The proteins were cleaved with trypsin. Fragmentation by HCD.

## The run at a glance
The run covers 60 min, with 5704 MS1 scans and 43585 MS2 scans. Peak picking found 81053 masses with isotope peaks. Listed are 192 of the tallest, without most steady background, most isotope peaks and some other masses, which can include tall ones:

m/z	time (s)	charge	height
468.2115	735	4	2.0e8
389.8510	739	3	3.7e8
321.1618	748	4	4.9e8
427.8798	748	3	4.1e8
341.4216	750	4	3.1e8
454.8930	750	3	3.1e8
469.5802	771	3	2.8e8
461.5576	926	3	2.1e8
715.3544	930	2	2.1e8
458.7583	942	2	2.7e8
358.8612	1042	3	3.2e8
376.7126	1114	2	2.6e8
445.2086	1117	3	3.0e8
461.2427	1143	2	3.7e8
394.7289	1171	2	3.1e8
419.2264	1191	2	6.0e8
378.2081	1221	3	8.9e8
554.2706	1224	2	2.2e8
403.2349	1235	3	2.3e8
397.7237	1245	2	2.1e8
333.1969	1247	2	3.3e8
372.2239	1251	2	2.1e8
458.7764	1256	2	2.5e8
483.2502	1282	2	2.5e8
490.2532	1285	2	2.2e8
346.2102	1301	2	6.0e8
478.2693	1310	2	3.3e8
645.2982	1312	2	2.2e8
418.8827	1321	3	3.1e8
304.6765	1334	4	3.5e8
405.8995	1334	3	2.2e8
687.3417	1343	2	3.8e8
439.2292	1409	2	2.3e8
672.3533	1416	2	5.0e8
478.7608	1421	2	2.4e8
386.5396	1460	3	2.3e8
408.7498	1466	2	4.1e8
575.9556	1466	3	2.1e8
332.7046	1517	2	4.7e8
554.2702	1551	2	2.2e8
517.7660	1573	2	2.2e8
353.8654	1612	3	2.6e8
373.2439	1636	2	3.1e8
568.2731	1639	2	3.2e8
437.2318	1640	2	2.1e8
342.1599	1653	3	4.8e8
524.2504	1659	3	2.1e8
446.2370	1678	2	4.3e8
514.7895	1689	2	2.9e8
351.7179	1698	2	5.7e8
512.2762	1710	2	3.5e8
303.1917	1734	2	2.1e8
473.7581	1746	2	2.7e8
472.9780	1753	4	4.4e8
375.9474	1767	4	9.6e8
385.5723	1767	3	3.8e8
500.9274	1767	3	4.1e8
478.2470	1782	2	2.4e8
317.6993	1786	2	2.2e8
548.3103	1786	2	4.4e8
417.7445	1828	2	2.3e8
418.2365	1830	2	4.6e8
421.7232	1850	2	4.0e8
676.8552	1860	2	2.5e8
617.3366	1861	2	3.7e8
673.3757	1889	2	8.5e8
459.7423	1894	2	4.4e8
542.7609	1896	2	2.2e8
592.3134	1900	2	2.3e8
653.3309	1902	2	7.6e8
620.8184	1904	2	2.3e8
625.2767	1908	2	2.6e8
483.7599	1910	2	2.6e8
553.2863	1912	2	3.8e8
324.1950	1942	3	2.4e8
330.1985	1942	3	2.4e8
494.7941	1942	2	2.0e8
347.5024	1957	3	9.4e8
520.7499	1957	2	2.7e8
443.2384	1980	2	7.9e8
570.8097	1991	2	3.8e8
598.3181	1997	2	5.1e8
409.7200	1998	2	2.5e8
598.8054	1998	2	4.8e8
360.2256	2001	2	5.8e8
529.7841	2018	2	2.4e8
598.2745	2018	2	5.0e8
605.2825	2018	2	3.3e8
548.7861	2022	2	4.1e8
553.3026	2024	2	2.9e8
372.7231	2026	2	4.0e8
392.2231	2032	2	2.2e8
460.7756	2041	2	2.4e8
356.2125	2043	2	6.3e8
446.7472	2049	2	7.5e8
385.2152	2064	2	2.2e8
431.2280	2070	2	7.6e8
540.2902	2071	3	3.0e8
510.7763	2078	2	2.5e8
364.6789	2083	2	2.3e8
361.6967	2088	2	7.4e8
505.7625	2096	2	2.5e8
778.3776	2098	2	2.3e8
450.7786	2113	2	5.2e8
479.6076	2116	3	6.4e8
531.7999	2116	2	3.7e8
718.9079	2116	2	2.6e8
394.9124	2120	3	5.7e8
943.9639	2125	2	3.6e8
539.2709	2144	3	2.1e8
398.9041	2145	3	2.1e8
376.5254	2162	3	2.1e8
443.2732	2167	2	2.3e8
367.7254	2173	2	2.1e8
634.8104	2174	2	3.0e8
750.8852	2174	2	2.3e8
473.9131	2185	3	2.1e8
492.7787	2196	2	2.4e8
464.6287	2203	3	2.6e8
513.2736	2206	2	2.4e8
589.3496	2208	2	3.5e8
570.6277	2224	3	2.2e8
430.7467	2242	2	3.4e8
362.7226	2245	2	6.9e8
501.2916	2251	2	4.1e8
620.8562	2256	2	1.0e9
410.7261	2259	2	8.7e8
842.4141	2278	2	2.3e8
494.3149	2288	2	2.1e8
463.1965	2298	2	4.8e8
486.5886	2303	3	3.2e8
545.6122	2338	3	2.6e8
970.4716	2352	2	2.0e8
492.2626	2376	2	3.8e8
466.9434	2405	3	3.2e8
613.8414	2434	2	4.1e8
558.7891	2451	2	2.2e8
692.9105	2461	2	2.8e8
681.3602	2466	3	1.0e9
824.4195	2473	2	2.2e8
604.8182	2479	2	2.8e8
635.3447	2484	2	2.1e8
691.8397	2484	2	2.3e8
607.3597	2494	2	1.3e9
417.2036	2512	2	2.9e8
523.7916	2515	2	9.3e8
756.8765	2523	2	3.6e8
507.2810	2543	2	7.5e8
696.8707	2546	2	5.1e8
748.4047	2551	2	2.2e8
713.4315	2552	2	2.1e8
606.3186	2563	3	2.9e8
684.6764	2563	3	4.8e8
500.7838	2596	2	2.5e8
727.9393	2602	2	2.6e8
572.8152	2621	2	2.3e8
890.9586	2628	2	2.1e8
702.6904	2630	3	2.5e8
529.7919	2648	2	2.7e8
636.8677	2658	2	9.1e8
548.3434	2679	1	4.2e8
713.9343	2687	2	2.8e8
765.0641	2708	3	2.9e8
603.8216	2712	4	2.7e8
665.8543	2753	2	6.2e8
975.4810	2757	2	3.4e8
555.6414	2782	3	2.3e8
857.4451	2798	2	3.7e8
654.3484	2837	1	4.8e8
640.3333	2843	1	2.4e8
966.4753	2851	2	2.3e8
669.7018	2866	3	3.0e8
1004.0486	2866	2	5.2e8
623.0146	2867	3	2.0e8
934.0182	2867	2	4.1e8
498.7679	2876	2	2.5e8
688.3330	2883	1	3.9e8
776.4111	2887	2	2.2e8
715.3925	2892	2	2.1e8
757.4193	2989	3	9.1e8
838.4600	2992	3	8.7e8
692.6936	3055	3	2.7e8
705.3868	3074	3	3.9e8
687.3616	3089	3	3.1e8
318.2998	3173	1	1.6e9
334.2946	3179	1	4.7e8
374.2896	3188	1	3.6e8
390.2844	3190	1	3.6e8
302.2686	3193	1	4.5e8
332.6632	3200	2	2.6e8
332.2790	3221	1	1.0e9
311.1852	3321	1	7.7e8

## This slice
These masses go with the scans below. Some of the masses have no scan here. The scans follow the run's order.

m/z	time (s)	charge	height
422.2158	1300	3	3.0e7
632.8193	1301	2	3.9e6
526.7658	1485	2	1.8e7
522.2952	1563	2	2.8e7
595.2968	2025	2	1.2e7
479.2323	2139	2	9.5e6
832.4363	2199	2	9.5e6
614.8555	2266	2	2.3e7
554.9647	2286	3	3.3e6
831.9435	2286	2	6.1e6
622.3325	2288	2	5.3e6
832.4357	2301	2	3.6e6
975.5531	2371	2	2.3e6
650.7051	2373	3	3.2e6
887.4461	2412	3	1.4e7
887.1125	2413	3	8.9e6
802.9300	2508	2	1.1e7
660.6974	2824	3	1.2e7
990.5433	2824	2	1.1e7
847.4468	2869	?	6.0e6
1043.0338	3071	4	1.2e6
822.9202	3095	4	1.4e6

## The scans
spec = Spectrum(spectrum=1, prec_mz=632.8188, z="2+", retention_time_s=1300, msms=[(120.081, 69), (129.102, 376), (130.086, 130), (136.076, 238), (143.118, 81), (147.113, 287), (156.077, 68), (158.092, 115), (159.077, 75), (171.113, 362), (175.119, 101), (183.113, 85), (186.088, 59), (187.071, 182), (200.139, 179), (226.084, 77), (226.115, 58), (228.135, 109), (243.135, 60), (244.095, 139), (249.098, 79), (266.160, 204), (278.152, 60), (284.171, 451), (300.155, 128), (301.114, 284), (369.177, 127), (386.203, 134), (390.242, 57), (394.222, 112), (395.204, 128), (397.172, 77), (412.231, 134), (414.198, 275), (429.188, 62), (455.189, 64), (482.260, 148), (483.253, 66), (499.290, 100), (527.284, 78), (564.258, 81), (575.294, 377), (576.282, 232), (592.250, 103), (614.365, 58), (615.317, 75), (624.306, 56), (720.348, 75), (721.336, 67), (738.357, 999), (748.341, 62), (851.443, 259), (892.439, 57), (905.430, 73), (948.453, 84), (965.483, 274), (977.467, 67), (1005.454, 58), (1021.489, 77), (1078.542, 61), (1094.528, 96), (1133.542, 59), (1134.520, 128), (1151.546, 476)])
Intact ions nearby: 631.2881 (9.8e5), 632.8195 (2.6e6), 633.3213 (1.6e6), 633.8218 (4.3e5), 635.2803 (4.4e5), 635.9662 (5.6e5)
Peptide: IGENIYYQHK
Reliability: almost certain, 99%
Fragment annotation:
y1-H2O	129.102
y1-NH3	130.086
Y immonium	136.076
a2	143.118
y1	147.113
int. GE-CO	159.077
b2	171.113
int. GE	187.071
int. NI-CO	200.139
int. EN-H2O	226.084
int. NI	228.135
int. EN	244.095
y2-H2O	266.160
y2	284.171
b3	300.155
int. GEN	301.114
a4	386.203
y3-H2O	394.222
y3-NH3	395.204
b4-NH3	397.172
y3	412.231
b4	414.198
int. YQH	429.188
int. YYQ	455.189
a5	499.290
b5	527.284
y4	575.294
y9 2+	576.282
int. YYQH	592.250
p-NH3 2+	624.306
y5-NH3	721.336
y5	738.357
y6	851.443
y7-NH3	948.453
y7	965.483
y8	1094.528
y9-H2O	1133.542
y9-NH3	1134.520
y9	1151.546

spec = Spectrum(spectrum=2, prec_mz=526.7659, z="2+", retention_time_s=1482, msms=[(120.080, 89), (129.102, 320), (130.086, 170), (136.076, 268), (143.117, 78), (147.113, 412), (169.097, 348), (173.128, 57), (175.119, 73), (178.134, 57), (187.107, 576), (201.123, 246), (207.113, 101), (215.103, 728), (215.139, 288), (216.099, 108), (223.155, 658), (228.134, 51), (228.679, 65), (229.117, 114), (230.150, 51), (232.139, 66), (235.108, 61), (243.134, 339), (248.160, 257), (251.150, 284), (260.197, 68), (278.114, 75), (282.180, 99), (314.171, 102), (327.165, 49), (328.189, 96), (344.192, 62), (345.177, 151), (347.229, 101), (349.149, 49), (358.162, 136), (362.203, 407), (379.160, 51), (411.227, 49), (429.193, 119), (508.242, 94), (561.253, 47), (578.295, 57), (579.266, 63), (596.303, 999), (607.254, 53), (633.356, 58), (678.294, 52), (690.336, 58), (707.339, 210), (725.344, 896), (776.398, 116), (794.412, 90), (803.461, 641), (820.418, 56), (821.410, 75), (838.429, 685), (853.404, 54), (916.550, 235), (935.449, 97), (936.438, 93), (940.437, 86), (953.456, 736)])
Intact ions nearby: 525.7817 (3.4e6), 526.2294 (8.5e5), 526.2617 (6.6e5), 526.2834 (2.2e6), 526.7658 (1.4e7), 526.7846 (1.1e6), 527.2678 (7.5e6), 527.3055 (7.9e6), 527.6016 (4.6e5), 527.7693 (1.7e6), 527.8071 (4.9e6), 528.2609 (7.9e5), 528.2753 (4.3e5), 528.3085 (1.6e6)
Peptide: VDLEAYNTK
Reliability: almost certain, 99%
Fragment annotation:
y1-H2O	129.102
y1-NH3	130.086
Y immonium	136.076
y1	147.113
a2	187.107
int. DL-CO	201.123
int. AY-CO	207.113
b2	215.103
int. LE-CO	215.139
int. NT	216.099
int. DL	229.117
y2-H2O	230.150
int. AY	235.108
int. LE	243.134
y2	248.160
int. YN	278.114
int. LEA	314.171
b3	328.189
y3-H2O	344.192
y3-NH3	345.177
int. AYN	349.149
int. DLE	358.162
y3	362.203
int. YNT	379.160
y4-NH3	508.242
y5-H2O	578.295
y5	596.303
y6-H2O	707.339
y6	725.344
y7-H2O	820.418
y7-NH3	821.410
y7	838.429
y8-H2O	935.449
y8-NH3	936.438
y8	953.456

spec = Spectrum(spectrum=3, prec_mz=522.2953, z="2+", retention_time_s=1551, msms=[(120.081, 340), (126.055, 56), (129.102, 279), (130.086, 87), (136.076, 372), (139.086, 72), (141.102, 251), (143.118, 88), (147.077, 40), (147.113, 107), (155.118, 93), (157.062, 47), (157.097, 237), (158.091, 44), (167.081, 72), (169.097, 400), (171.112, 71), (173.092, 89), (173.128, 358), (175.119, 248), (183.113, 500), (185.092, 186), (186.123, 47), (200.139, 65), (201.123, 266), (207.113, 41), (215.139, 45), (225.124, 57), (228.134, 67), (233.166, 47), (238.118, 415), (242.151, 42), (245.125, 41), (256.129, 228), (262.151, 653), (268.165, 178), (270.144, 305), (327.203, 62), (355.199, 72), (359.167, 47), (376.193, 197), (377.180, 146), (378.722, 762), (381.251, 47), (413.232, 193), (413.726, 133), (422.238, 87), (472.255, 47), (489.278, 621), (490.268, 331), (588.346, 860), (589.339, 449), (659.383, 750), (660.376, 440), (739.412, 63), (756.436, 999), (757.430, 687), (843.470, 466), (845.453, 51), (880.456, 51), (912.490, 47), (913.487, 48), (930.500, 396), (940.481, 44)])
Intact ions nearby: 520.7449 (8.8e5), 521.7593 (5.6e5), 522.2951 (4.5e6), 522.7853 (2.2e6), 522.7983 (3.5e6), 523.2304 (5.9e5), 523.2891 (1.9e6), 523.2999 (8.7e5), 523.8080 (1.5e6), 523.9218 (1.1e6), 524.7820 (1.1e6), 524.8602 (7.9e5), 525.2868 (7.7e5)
Peptide: LSSPAVLNSR
Reliability: almost certain, 99%
Fragment annotation:
int. PA-CO	141.102
int. AV-CO	143.118
int. SP-CO	157.097
y1-NH3	158.091
int. SP-H2O	167.081
int. PA	169.097
int. AV	171.112
a2	173.128
y1	175.119
b2-H2O	183.113
int. SP	185.092
int. LN-CO	200.139
b2	201.123
int. LN	228.134
int. SPA-H2O	238.118
y2-NH3	245.125
int. SPA	256.129
y2	262.151
int. PAV	268.165
b3-H2O	270.144
int. VLN	327.203
int. SPAV	355.199
y3-NH3	359.167
y3	376.193
y7 2+	378.722
int. PAVL	381.251
y8-H2O 2+	413.232
y8-NH3 2+	413.726
y8 2+	422.238
y4-NH3	472.255
y4	489.278
y5	588.346
y6	659.383
y7-NH3	739.412
y7	756.436
y8	843.470
y9-H2O	912.490
y9-H2O iso1	913.487
y9	930.500

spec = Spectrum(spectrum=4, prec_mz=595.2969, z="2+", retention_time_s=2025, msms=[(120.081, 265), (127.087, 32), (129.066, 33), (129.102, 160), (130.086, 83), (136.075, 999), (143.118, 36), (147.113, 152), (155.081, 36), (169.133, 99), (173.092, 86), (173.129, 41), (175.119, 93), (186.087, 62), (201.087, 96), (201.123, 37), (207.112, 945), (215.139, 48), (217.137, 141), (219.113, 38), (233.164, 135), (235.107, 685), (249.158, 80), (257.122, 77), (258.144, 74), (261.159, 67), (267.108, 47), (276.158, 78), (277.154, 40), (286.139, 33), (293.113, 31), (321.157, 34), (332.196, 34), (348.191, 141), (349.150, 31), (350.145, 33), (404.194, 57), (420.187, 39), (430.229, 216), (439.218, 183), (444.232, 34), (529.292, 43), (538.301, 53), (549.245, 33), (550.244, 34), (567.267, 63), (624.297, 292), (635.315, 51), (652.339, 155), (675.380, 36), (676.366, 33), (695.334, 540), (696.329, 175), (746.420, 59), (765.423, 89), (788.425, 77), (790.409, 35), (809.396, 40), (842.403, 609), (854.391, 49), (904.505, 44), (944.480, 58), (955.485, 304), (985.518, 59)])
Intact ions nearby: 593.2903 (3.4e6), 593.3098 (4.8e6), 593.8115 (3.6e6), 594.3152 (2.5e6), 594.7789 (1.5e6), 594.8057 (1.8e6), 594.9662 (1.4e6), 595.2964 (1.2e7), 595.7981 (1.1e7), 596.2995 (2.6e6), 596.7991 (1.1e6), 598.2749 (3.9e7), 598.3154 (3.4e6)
Peptide: no confident match

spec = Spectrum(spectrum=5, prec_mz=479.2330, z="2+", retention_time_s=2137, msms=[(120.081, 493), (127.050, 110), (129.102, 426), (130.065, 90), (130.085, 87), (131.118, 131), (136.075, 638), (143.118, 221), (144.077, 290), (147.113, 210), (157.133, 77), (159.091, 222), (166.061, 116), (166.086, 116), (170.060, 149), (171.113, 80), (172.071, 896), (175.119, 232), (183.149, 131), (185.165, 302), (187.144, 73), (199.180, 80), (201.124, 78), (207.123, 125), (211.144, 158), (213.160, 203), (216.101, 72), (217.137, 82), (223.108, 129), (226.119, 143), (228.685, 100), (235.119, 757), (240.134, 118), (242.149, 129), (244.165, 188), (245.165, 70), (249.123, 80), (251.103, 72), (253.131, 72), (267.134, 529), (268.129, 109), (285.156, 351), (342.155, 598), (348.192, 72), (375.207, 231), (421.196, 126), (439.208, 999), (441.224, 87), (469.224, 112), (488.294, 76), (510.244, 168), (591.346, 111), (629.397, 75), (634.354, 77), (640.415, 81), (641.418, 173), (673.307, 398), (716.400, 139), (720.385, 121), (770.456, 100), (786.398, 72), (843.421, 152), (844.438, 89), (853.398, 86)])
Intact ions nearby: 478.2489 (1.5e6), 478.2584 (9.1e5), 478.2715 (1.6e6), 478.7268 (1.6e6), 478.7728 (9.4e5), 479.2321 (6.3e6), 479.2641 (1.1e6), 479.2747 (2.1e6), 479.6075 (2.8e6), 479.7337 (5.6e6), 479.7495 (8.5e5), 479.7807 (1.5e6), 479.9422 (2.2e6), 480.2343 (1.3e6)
Peptide: NGIYAPHW
Reliability: almost certain, 99%
Fragment annotation:
Y immonium	136.075
a2	144.077
W immonium	159.091
b2	172.071
b3-NH3	268.129
b3	285.156
y2	342.155
int. IYA	348.192
y3-H2O	421.196
y3	439.208
y4	510.244
y5	673.307
y6	786.398
y7	843.421

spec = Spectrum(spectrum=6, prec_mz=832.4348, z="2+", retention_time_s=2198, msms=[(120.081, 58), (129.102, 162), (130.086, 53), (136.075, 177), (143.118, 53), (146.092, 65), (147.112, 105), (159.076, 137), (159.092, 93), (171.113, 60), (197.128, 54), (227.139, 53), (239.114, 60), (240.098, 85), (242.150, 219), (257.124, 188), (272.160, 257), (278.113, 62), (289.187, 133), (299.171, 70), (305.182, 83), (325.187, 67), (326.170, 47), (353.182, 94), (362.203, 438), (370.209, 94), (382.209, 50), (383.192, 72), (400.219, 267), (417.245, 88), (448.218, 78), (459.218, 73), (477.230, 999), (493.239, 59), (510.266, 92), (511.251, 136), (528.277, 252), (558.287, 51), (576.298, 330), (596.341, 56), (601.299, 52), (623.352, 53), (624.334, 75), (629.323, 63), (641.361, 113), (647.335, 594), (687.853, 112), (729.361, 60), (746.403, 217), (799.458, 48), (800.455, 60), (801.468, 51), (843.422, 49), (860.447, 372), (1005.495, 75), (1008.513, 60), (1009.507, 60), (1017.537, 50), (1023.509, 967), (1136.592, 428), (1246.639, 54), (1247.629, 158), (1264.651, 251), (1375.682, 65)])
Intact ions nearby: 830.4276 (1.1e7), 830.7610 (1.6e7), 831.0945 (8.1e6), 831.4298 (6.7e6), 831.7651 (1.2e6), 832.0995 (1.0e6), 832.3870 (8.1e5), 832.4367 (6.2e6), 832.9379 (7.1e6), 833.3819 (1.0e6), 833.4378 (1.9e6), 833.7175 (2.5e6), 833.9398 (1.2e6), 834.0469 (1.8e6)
Peptide: TGLQQIYNVAVN[Deamidated]GGTK
Reliability: almost certain, 99%
Fragment annotation:
y1-H2O	129.102
y1-NH3	130.086
Y immonium	136.075
int. GL-CO	143.118
y1	147.112
b2	159.076
int. GL	171.113
int. LQ	242.150
int. QQ	257.124
b3	272.160
int. YN	278.113
int. GLQ	299.171
y3	305.182
y4	362.203
int. LQQ	370.209
b4-H2O	382.209
b4-NH3	383.192
b4	400.219
int. YNVA	448.218
y5-H2O	459.218
y5	477.230
b5-H2O	510.266
b5-NH3	511.251
b5	528.277
y6-H2O	558.287
y6	576.298
b6-H2O	623.352
b6-NH3	624.334
y7-H2O	629.323
b6	641.361
y7	647.335
y13-H2O 2+	687.853
y8	746.403
y9-NH3	843.422
y9	860.447
y10-H2O	1005.495
b9	1017.537
y10	1023.509
y11	1136.592
y12-H2O	1246.639
y12-NH3	1247.629
y12	1264.651
y13-NH3	1375.682

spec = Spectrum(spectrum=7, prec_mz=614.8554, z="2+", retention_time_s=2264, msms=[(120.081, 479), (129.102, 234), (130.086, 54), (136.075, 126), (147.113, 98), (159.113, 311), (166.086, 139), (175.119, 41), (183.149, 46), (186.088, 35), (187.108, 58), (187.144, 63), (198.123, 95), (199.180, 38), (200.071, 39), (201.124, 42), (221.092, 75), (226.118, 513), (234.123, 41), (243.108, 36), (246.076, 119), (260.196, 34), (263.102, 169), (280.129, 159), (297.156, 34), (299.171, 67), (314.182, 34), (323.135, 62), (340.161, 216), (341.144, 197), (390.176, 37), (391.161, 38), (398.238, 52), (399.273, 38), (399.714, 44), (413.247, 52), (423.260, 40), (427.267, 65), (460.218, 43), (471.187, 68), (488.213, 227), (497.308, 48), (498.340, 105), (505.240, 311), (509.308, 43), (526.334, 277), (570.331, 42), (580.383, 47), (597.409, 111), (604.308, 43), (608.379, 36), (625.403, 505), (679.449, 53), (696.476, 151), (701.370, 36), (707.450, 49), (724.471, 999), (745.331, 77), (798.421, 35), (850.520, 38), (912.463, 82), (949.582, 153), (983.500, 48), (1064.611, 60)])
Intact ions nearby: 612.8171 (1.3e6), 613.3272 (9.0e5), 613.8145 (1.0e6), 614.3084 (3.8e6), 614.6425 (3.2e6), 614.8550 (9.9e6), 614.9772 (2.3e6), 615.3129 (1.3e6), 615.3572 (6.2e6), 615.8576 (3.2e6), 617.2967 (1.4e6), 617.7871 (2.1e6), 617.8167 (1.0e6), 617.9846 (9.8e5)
Peptide: KGQLVVVPQNF
Reliability: almost certain, 99%
Fragment annotation:
F immonium	120.081
y1	166.086
int. GQ	186.088
int. PQ-CO	198.123
int. PQ	226.118
int. QN	243.108
y2-NH3	263.102
y2	280.129
b3-NH3	297.156
int. GQL	299.171
b3	314.182
int. PQN	340.161
y3-H2O	390.176
y3-NH3	391.161
int. GQLV	398.238
a4	399.273
b4	427.267
y4-NH3	488.213
a5	498.340
y4	505.240
b5-NH3	509.308
b5	526.334
a6	597.409
y5	604.308
b6-NH3	608.379
b6	625.403
a7	696.476
b7-NH3	707.450
b7	724.471
b9	949.582

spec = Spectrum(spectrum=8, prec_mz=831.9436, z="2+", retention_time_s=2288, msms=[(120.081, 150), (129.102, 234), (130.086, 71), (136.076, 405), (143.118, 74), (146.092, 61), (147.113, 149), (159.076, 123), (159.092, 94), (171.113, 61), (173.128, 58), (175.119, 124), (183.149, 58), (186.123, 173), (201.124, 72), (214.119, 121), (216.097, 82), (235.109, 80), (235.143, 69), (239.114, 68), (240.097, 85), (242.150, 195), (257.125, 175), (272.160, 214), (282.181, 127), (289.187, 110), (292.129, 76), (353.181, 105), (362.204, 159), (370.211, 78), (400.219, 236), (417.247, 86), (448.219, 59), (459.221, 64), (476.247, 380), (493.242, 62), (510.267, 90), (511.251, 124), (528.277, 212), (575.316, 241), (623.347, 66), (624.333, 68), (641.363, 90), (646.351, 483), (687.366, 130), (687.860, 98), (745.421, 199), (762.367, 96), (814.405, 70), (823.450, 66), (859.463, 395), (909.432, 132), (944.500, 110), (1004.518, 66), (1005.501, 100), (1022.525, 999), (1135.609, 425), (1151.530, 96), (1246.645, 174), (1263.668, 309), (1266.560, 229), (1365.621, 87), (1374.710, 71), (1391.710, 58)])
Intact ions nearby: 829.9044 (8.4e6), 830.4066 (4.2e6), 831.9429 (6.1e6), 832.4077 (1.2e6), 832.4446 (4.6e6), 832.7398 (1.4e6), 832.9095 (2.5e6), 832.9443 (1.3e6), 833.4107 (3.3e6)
Against scan 6, this peptide measures about 0.98 Da lighter. Recurring here: scan 6's b2, b3, b4, b5, b6, y1 and y4. Moved by the same mass: that scan's y5 to 476.247, y6 to 575.316, y7 to 646.351, y8 to 745.421, y9 to 859.463.
Peptide: TGLQQIYNVAVNGGTK
Reliability: almost certain, 99%
Fragment annotation:
y1-H2O	129.102
y1-NH3	130.086
Y immonium	136.076
int. GL-CO	143.118
y1	147.113
b2	159.076
int. GL	171.113
int. NV-CO	186.123
int. NV	214.119
int. GGT	216.097
int. LQ	242.150
int. QQ	257.125
b3	272.160
y4	362.204
int. LQQ	370.211
b4	400.219
int. YNVA	448.219
y5-NH3	459.221
y5	476.247
b5-H2O	510.267
b5-NH3	511.251
b5	528.277
y6	575.316
b6-H2O	623.347
b6-NH3	624.333
b6	641.363
y7	646.351
y13-H2O 2+	687.366
y13-NH3 2+	687.860
y8	745.421
y9	859.463
y10-H2O	1004.518
y10-NH3	1005.501
y10	1022.525
y11	1135.609
y12-NH3	1246.645
y12	1263.668
y13-NH3	1374.710

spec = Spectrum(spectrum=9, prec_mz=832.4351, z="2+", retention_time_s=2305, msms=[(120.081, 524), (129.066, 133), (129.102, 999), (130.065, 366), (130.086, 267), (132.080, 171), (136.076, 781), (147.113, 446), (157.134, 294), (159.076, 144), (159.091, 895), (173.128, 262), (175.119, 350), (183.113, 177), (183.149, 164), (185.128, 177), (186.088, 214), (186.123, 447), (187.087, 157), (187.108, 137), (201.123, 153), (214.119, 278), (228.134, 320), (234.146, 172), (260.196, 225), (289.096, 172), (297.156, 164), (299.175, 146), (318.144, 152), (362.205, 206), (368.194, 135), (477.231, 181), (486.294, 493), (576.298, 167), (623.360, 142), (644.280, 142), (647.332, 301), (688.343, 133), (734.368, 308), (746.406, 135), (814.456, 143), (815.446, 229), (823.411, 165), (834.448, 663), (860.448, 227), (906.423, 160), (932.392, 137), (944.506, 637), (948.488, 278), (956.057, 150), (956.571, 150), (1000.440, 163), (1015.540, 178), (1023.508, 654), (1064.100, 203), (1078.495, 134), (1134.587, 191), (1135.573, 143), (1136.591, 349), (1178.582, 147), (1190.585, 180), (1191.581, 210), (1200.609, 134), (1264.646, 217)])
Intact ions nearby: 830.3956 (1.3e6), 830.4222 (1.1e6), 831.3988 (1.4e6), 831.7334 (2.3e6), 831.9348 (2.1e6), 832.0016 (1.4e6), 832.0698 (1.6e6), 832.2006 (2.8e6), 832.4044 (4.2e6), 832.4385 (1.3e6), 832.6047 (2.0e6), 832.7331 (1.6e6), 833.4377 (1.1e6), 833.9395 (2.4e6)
The same precursor as scan 6, but 2 min later. Recurring here: that scan's y5, y6, y7, y8, y9, y10, y11 and y12.
Peptide: TGLQQIYNVAVN[Deamidated]GGTK
Reliability: almost certain, 99%
Fragment annotation:
y1-H2O	129.102
y1-NH3	130.086
Y immonium	136.076
y1	147.113
b2	159.076
y4	362.205
y5	477.231
y6	576.298
b6-H2O	623.360
y7	647.332
y13-NH3 2+	688.343
y8	746.406
y9	860.448
y10	1023.508
y11	1136.591
y12	1264.646

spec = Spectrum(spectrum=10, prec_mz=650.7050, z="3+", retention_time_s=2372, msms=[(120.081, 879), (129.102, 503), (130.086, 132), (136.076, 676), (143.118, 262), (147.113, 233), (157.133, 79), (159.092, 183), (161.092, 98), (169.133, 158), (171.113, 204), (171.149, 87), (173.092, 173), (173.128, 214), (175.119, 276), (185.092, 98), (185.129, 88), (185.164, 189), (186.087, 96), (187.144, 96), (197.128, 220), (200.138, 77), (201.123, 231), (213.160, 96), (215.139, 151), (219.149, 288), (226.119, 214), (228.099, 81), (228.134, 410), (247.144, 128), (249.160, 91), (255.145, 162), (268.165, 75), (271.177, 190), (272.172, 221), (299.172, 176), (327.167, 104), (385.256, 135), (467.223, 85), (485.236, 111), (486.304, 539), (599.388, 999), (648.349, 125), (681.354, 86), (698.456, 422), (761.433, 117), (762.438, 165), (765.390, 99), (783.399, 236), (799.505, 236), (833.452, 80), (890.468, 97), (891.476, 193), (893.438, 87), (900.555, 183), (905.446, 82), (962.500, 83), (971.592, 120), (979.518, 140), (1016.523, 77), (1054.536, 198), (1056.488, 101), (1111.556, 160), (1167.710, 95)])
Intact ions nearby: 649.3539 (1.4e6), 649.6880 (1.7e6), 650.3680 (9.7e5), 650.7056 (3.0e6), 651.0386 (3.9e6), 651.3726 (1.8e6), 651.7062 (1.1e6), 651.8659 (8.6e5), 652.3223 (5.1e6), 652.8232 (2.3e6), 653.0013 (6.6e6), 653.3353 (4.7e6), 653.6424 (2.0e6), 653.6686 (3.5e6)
Peptide: GLGAPQTSAPVATTVITIPR
Reliability: almost certain, 99%
Fragment annotation:
a2	143.118
b2	171.113
y1	175.119
a3	200.138
int. GAP	226.119
b3	228.134
y2-NH3	255.145
int. APV	268.165
a4	271.177
y2	272.172
b4	299.172
int. PQT	327.167
y3	385.256
int. PQTSA	485.236
y4	486.304
y5	599.388
y6	698.456
b9-H2O	765.390
b9	783.399
y7	799.505
y8	900.555
b11-NH3	962.500
y9	971.592
b11	979.518
y11	1167.710

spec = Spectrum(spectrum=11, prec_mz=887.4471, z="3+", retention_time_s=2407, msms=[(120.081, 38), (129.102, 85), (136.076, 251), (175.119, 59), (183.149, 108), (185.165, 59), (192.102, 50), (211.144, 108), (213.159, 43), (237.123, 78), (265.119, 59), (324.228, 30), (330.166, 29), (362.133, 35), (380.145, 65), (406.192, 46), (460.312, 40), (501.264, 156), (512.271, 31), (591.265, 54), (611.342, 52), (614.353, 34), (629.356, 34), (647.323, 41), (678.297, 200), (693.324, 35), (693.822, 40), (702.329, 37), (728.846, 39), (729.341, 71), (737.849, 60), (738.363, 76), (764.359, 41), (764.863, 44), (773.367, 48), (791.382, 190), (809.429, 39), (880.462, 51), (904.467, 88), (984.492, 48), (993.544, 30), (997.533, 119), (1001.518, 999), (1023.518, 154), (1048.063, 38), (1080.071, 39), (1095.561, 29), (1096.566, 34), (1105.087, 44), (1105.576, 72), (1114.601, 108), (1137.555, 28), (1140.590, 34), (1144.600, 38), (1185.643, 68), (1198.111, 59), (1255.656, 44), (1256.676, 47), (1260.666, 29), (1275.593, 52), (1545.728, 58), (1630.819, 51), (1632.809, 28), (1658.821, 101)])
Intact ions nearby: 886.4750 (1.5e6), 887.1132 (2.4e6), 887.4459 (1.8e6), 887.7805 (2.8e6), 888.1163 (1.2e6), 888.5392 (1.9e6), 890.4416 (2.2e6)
Peptide: YTDANTPDRLQQAALPLLSNAAC[Carbamidomethyl]R at M+1
Reliability: almost certain, 99%
Fragment annotation:
Y immonium	136.076
y1	175.119
int. LP-CO	183.149
int. LP	211.144
a2	237.123
b2	265.119
int. LPL	324.228
b3-H2O	362.133
b3	380.145
y9 2+	501.264
y5	591.265
y6	678.297
b12-H2O 2+	693.324
b12-NH3 2+	693.822
b12 2+	702.329
b13-H2O 2+	728.846
b13-NH3 2+	729.341
b13 2+	737.849
b14-H2O 2+	764.359
b14-H2O 2+ iso1	764.863
b14 2+	773.367
y7	791.382
y8	904.467
y9-NH3	984.492
y18 2+	997.533
y9	1001.518
y19 2+	1048.063
y20-NH3 2+	1096.566
y20 2+	1105.087
y10	1114.601
y21 2+	1140.590
y11	1185.643
y22 2+	1198.111
y12	1256.676
b11	1275.593
b14	1545.728
a15	1630.819
b15	1658.821

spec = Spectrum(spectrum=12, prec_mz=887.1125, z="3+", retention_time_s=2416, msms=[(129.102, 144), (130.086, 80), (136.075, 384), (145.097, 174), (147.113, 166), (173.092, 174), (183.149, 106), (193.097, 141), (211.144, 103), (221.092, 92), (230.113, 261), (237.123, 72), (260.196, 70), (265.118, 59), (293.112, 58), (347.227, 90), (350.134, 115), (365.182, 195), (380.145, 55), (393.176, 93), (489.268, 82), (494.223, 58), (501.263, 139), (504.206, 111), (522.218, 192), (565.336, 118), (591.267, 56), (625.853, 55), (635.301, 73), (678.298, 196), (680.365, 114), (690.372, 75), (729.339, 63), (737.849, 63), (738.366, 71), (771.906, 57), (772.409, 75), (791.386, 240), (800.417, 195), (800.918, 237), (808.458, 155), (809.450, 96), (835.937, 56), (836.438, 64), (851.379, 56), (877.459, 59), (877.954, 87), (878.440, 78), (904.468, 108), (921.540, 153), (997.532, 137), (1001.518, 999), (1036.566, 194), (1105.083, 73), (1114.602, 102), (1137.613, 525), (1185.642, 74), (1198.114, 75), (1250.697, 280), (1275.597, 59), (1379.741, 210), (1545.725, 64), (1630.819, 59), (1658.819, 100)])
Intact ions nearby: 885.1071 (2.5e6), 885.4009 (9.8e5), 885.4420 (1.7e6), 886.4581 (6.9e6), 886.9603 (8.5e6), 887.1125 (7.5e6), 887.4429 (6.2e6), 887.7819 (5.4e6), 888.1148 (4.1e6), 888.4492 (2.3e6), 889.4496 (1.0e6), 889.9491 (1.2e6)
Peptide: YTDANTPDRLQQAALPLLSNAAC[Carbamidomethyl]R
Reliability: almost certain, 99%
Fragment annotation:
Y immonium	136.075
a2	237.123
b2	265.118
b3	380.145
y9 2+	501.263
y5	591.267
y6	678.298
b13-NH3 2+	729.339
b13 2+	737.849
y7	791.386
b16 2+	878.440
y8	904.468
y18 2+	997.532
y9	1001.518
y20 2+	1105.083
y10	1114.602
y11	1185.642
y22 2+	1198.114
b11	1275.597
b14	1545.725
a15	1630.819
b15	1658.819

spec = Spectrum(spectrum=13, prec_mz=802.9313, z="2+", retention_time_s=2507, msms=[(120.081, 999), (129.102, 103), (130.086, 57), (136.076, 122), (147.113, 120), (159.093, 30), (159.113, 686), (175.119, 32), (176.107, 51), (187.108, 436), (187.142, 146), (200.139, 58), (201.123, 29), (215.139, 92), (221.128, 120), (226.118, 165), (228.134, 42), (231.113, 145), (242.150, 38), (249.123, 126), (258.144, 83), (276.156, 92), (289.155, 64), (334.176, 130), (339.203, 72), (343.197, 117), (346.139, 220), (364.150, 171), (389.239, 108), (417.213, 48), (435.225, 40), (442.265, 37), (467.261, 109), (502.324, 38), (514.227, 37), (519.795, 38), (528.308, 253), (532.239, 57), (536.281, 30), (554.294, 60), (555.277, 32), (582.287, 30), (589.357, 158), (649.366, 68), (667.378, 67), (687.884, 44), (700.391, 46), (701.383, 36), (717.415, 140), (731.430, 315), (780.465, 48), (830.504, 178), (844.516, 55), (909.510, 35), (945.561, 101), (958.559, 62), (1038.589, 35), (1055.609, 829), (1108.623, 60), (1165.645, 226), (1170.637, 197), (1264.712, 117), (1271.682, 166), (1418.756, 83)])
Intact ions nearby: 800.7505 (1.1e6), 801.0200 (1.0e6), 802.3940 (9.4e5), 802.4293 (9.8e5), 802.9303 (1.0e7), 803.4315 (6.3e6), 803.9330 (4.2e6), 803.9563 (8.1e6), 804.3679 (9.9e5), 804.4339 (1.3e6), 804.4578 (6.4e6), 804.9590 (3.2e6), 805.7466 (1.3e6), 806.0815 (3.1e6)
Peptide: SVFTDPQLQSIIEK
Reliability: about even, 50%
Also possible: SVFTDPQLQSLIEK [about even, 50%]
The sequence fits with Ile and with Leu.
Fragment annotation for the first candidate:
F immonium	120.081
y1-H2O	129.102
y1-NH3	130.086
y1	147.113
a2	159.113
b2	187.108
int. SI	201.123
int. FT-CO	221.128
int. PQ	226.118
int. FT-H2O	231.113
int. QL	242.150
int. FT	249.123
y2-H2O	258.144
y2	276.156
b3	334.176
int. PQL	339.203
int. FTD-H2O	346.139
int. FTD	364.150
y3	389.239
b4-H2O	417.213
b4	435.225
int. LQSI	442.265
int. PQLQ	467.261
y4	502.324
y9-NH3 2+	519.795
y9 2+	528.308
b5-H2O	532.239
int. PQLQS	554.294
y5	589.357
int. PQLQSI	667.378
y6-NH3	700.391
y6	717.415
y7	830.504
y8	958.559
y9-NH3	1038.589
y9	1055.609
y10	1170.637
y11	1271.682
y12	1418.756

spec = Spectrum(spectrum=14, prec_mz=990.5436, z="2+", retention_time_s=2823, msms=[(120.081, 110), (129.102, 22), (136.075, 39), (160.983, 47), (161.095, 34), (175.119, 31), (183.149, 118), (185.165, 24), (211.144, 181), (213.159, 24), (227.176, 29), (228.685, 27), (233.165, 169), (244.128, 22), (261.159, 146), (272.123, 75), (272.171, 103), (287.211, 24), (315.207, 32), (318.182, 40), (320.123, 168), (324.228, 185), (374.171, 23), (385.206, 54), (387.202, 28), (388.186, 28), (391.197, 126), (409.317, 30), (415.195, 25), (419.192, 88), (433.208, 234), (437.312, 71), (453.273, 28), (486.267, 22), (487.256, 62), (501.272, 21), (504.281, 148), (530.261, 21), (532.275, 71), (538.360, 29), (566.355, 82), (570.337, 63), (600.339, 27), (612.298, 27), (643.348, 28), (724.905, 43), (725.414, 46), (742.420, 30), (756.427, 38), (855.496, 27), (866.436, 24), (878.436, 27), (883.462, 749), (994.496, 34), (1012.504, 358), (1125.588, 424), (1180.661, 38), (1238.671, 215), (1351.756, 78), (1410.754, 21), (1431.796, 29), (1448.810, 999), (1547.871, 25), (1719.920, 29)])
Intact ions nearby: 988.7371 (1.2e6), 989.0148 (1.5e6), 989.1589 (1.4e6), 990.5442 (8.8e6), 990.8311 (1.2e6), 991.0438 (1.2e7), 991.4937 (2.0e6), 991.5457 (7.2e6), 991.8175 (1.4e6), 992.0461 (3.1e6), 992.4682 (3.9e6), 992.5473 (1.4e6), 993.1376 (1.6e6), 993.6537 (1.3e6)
Peptide: LFGDVPLLLEPSEANIPR
Reliability: almost certain, 99%
Fragment annotation:
F immonium	120.081
y1	175.119
int. PL-CO	183.149
int. PL	211.144
int. LL	227.176
a2	233.165
b2	261.159
int. GDV	272.123
y2	272.171
b3	318.182
int. FGD	320.123
int. PLL	324.228
b4-H2O	415.195
int. FGDV	419.192
b4	433.208
int. PLLL	437.312
int. LLEP	453.273
a5	504.281
b5	532.275
int. PLLLE	566.355
y5	570.337
int. PSEANI	612.298
y13 2+	724.905
b8	855.496
y8-NH3	866.436
y8	883.462
y9-H2O	994.496
y9	1012.504
y10	1125.588
y11	1238.671
y12	1351.756
b13	1410.754
y13	1448.810
y14	1547.871
y16	1719.920

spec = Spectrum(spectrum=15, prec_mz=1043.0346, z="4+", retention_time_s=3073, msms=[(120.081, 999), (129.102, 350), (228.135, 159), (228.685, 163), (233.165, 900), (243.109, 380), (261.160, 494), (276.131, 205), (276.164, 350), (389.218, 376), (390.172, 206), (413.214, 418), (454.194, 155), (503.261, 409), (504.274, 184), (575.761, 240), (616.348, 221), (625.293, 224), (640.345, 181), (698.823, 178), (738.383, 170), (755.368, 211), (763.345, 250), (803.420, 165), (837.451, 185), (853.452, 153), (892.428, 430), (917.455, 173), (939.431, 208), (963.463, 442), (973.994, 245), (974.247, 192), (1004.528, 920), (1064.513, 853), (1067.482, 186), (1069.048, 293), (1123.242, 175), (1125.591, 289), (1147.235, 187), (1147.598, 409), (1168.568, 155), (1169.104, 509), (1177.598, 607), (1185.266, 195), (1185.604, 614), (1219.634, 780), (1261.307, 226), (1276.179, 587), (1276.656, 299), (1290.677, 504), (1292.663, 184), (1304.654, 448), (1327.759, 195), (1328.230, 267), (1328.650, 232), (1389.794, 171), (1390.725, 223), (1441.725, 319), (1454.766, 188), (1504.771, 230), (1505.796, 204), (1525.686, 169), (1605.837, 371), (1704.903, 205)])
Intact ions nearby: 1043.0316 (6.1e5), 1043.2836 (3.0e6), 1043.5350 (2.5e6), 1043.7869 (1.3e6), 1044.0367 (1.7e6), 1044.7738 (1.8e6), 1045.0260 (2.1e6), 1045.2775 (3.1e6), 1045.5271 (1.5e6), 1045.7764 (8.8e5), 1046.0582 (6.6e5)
Peptide: IFQNLDANQDEQVSFKEFVVLVTDVLITAHDNIHKE
Reliability: highly likely, 90%
Fragment annotation:
F immonium	120.081
int. NL	228.135
a2	233.165
int. QN	243.109
b2	261.160
b3	389.218
y3	413.214
b4	503.261
b5	616.348
y5	640.345
y6	755.368
y14 2+	803.420
y7	892.428
y8	963.463
y9	1064.513
y29 3+	1123.242
y10	1177.598
y31 3+	1185.266
y31 3+ iso1	1185.604
y11	1290.677
y13	1504.771
y26 2+	1505.796
y14	1605.837
y15	1704.903

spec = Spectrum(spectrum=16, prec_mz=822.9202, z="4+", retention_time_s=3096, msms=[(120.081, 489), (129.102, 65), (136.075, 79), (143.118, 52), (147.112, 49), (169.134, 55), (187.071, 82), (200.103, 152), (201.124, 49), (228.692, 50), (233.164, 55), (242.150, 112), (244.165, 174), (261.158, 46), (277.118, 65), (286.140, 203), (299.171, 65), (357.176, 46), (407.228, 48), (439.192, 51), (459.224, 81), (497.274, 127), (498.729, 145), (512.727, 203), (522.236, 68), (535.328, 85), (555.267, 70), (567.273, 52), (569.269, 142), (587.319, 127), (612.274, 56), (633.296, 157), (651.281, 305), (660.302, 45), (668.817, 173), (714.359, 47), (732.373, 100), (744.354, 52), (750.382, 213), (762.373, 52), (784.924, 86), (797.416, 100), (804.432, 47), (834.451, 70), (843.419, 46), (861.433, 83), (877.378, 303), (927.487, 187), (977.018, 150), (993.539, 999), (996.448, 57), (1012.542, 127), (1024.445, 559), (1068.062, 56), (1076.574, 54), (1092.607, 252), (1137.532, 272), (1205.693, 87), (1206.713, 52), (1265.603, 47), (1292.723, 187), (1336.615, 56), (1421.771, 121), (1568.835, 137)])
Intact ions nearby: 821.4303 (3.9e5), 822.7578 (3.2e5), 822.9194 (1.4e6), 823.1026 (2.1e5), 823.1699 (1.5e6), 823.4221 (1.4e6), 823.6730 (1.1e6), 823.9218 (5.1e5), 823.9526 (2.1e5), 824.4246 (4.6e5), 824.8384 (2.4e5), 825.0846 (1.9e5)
Peptide: AQNAHEPEFLQAVGEVFESLVPVFDKYPK
Reliability: almost certain, 99%
Fragment annotation:
F immonium	120.081
y1-H2O	129.102
Y immonium	136.075
y1	147.112
int. GE	187.071
b2	200.103
int. SL	201.124
int. FL-CO	233.164
int. LQ	242.150
y2	244.165
int. FL	261.158
int. EF	277.118
int. VGE	286.140
int. QAV	299.171
int. AVGE	357.176
y3	407.228
b8 2+	439.192
int. PVFD	459.224
y8 2+	497.274
b9 2+	512.727
b5	522.236
y4	535.328
b10 2+	569.269
int. PVFDK	587.319
b11 2+	633.296
b6	651.281
b12-NH3 2+	660.302
b12 2+	668.817
int. PVFDKY	750.382
y13 2+	784.924
y6	797.416
y14 2+	834.451
b8	877.378
y16 2+	927.487
y17 2+	977.018
y8	993.539
a9	996.448
y18 2+	1012.542
b9	1024.445
y19-NH3 2+	1068.062
y19 2+	1076.574
y9	1092.607
b10	1137.532
y10	1205.693
y11	1292.723
b12	1336.615
y12	1421.771
y13	1568.835

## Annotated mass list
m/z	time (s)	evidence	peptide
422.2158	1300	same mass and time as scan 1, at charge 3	IGENIYYQHK
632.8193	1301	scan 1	IGENIYYQHK
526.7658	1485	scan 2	VDLEAYNTK
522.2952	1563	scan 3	LSSPAVLNSR
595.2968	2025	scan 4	unassigned
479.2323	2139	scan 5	NGIYAPHW
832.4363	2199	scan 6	TGLQQIYNVAVN[Deamidated]GGTK
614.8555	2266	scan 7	KGQLVVVPQNF
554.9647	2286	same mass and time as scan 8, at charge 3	TGLQQIYNVAVNGGTK
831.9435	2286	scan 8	TGLQQIYNVAVNGGTK
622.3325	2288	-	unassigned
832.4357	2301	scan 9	TGLQQIYNVAVN[Deamidated]GGTK
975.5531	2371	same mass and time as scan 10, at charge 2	GLGAPQTSAPVATTVITIPR
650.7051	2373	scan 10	GLGAPQTSAPVATTVITIPR
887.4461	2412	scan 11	YTDANTPDRLQQAALPLLSNAAC[Carbamidomethyl]R at M+1
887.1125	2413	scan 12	YTDANTPDRLQQAALPLLSNAAC[Carbamidomethyl]R
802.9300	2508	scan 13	SVFTDPQLQSIIEK (I or L uncertain)
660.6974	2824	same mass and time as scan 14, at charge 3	LFGDVPLLLEPSEANIPR
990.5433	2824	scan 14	LFGDVPLLLEPSEANIPR
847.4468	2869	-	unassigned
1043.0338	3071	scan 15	IFQNLDANQDEQVSFKEFVVLVTDVLITAHDNIHKE
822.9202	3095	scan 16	AQNAHEPEFLQAVGEVFESLVPVFDKYPK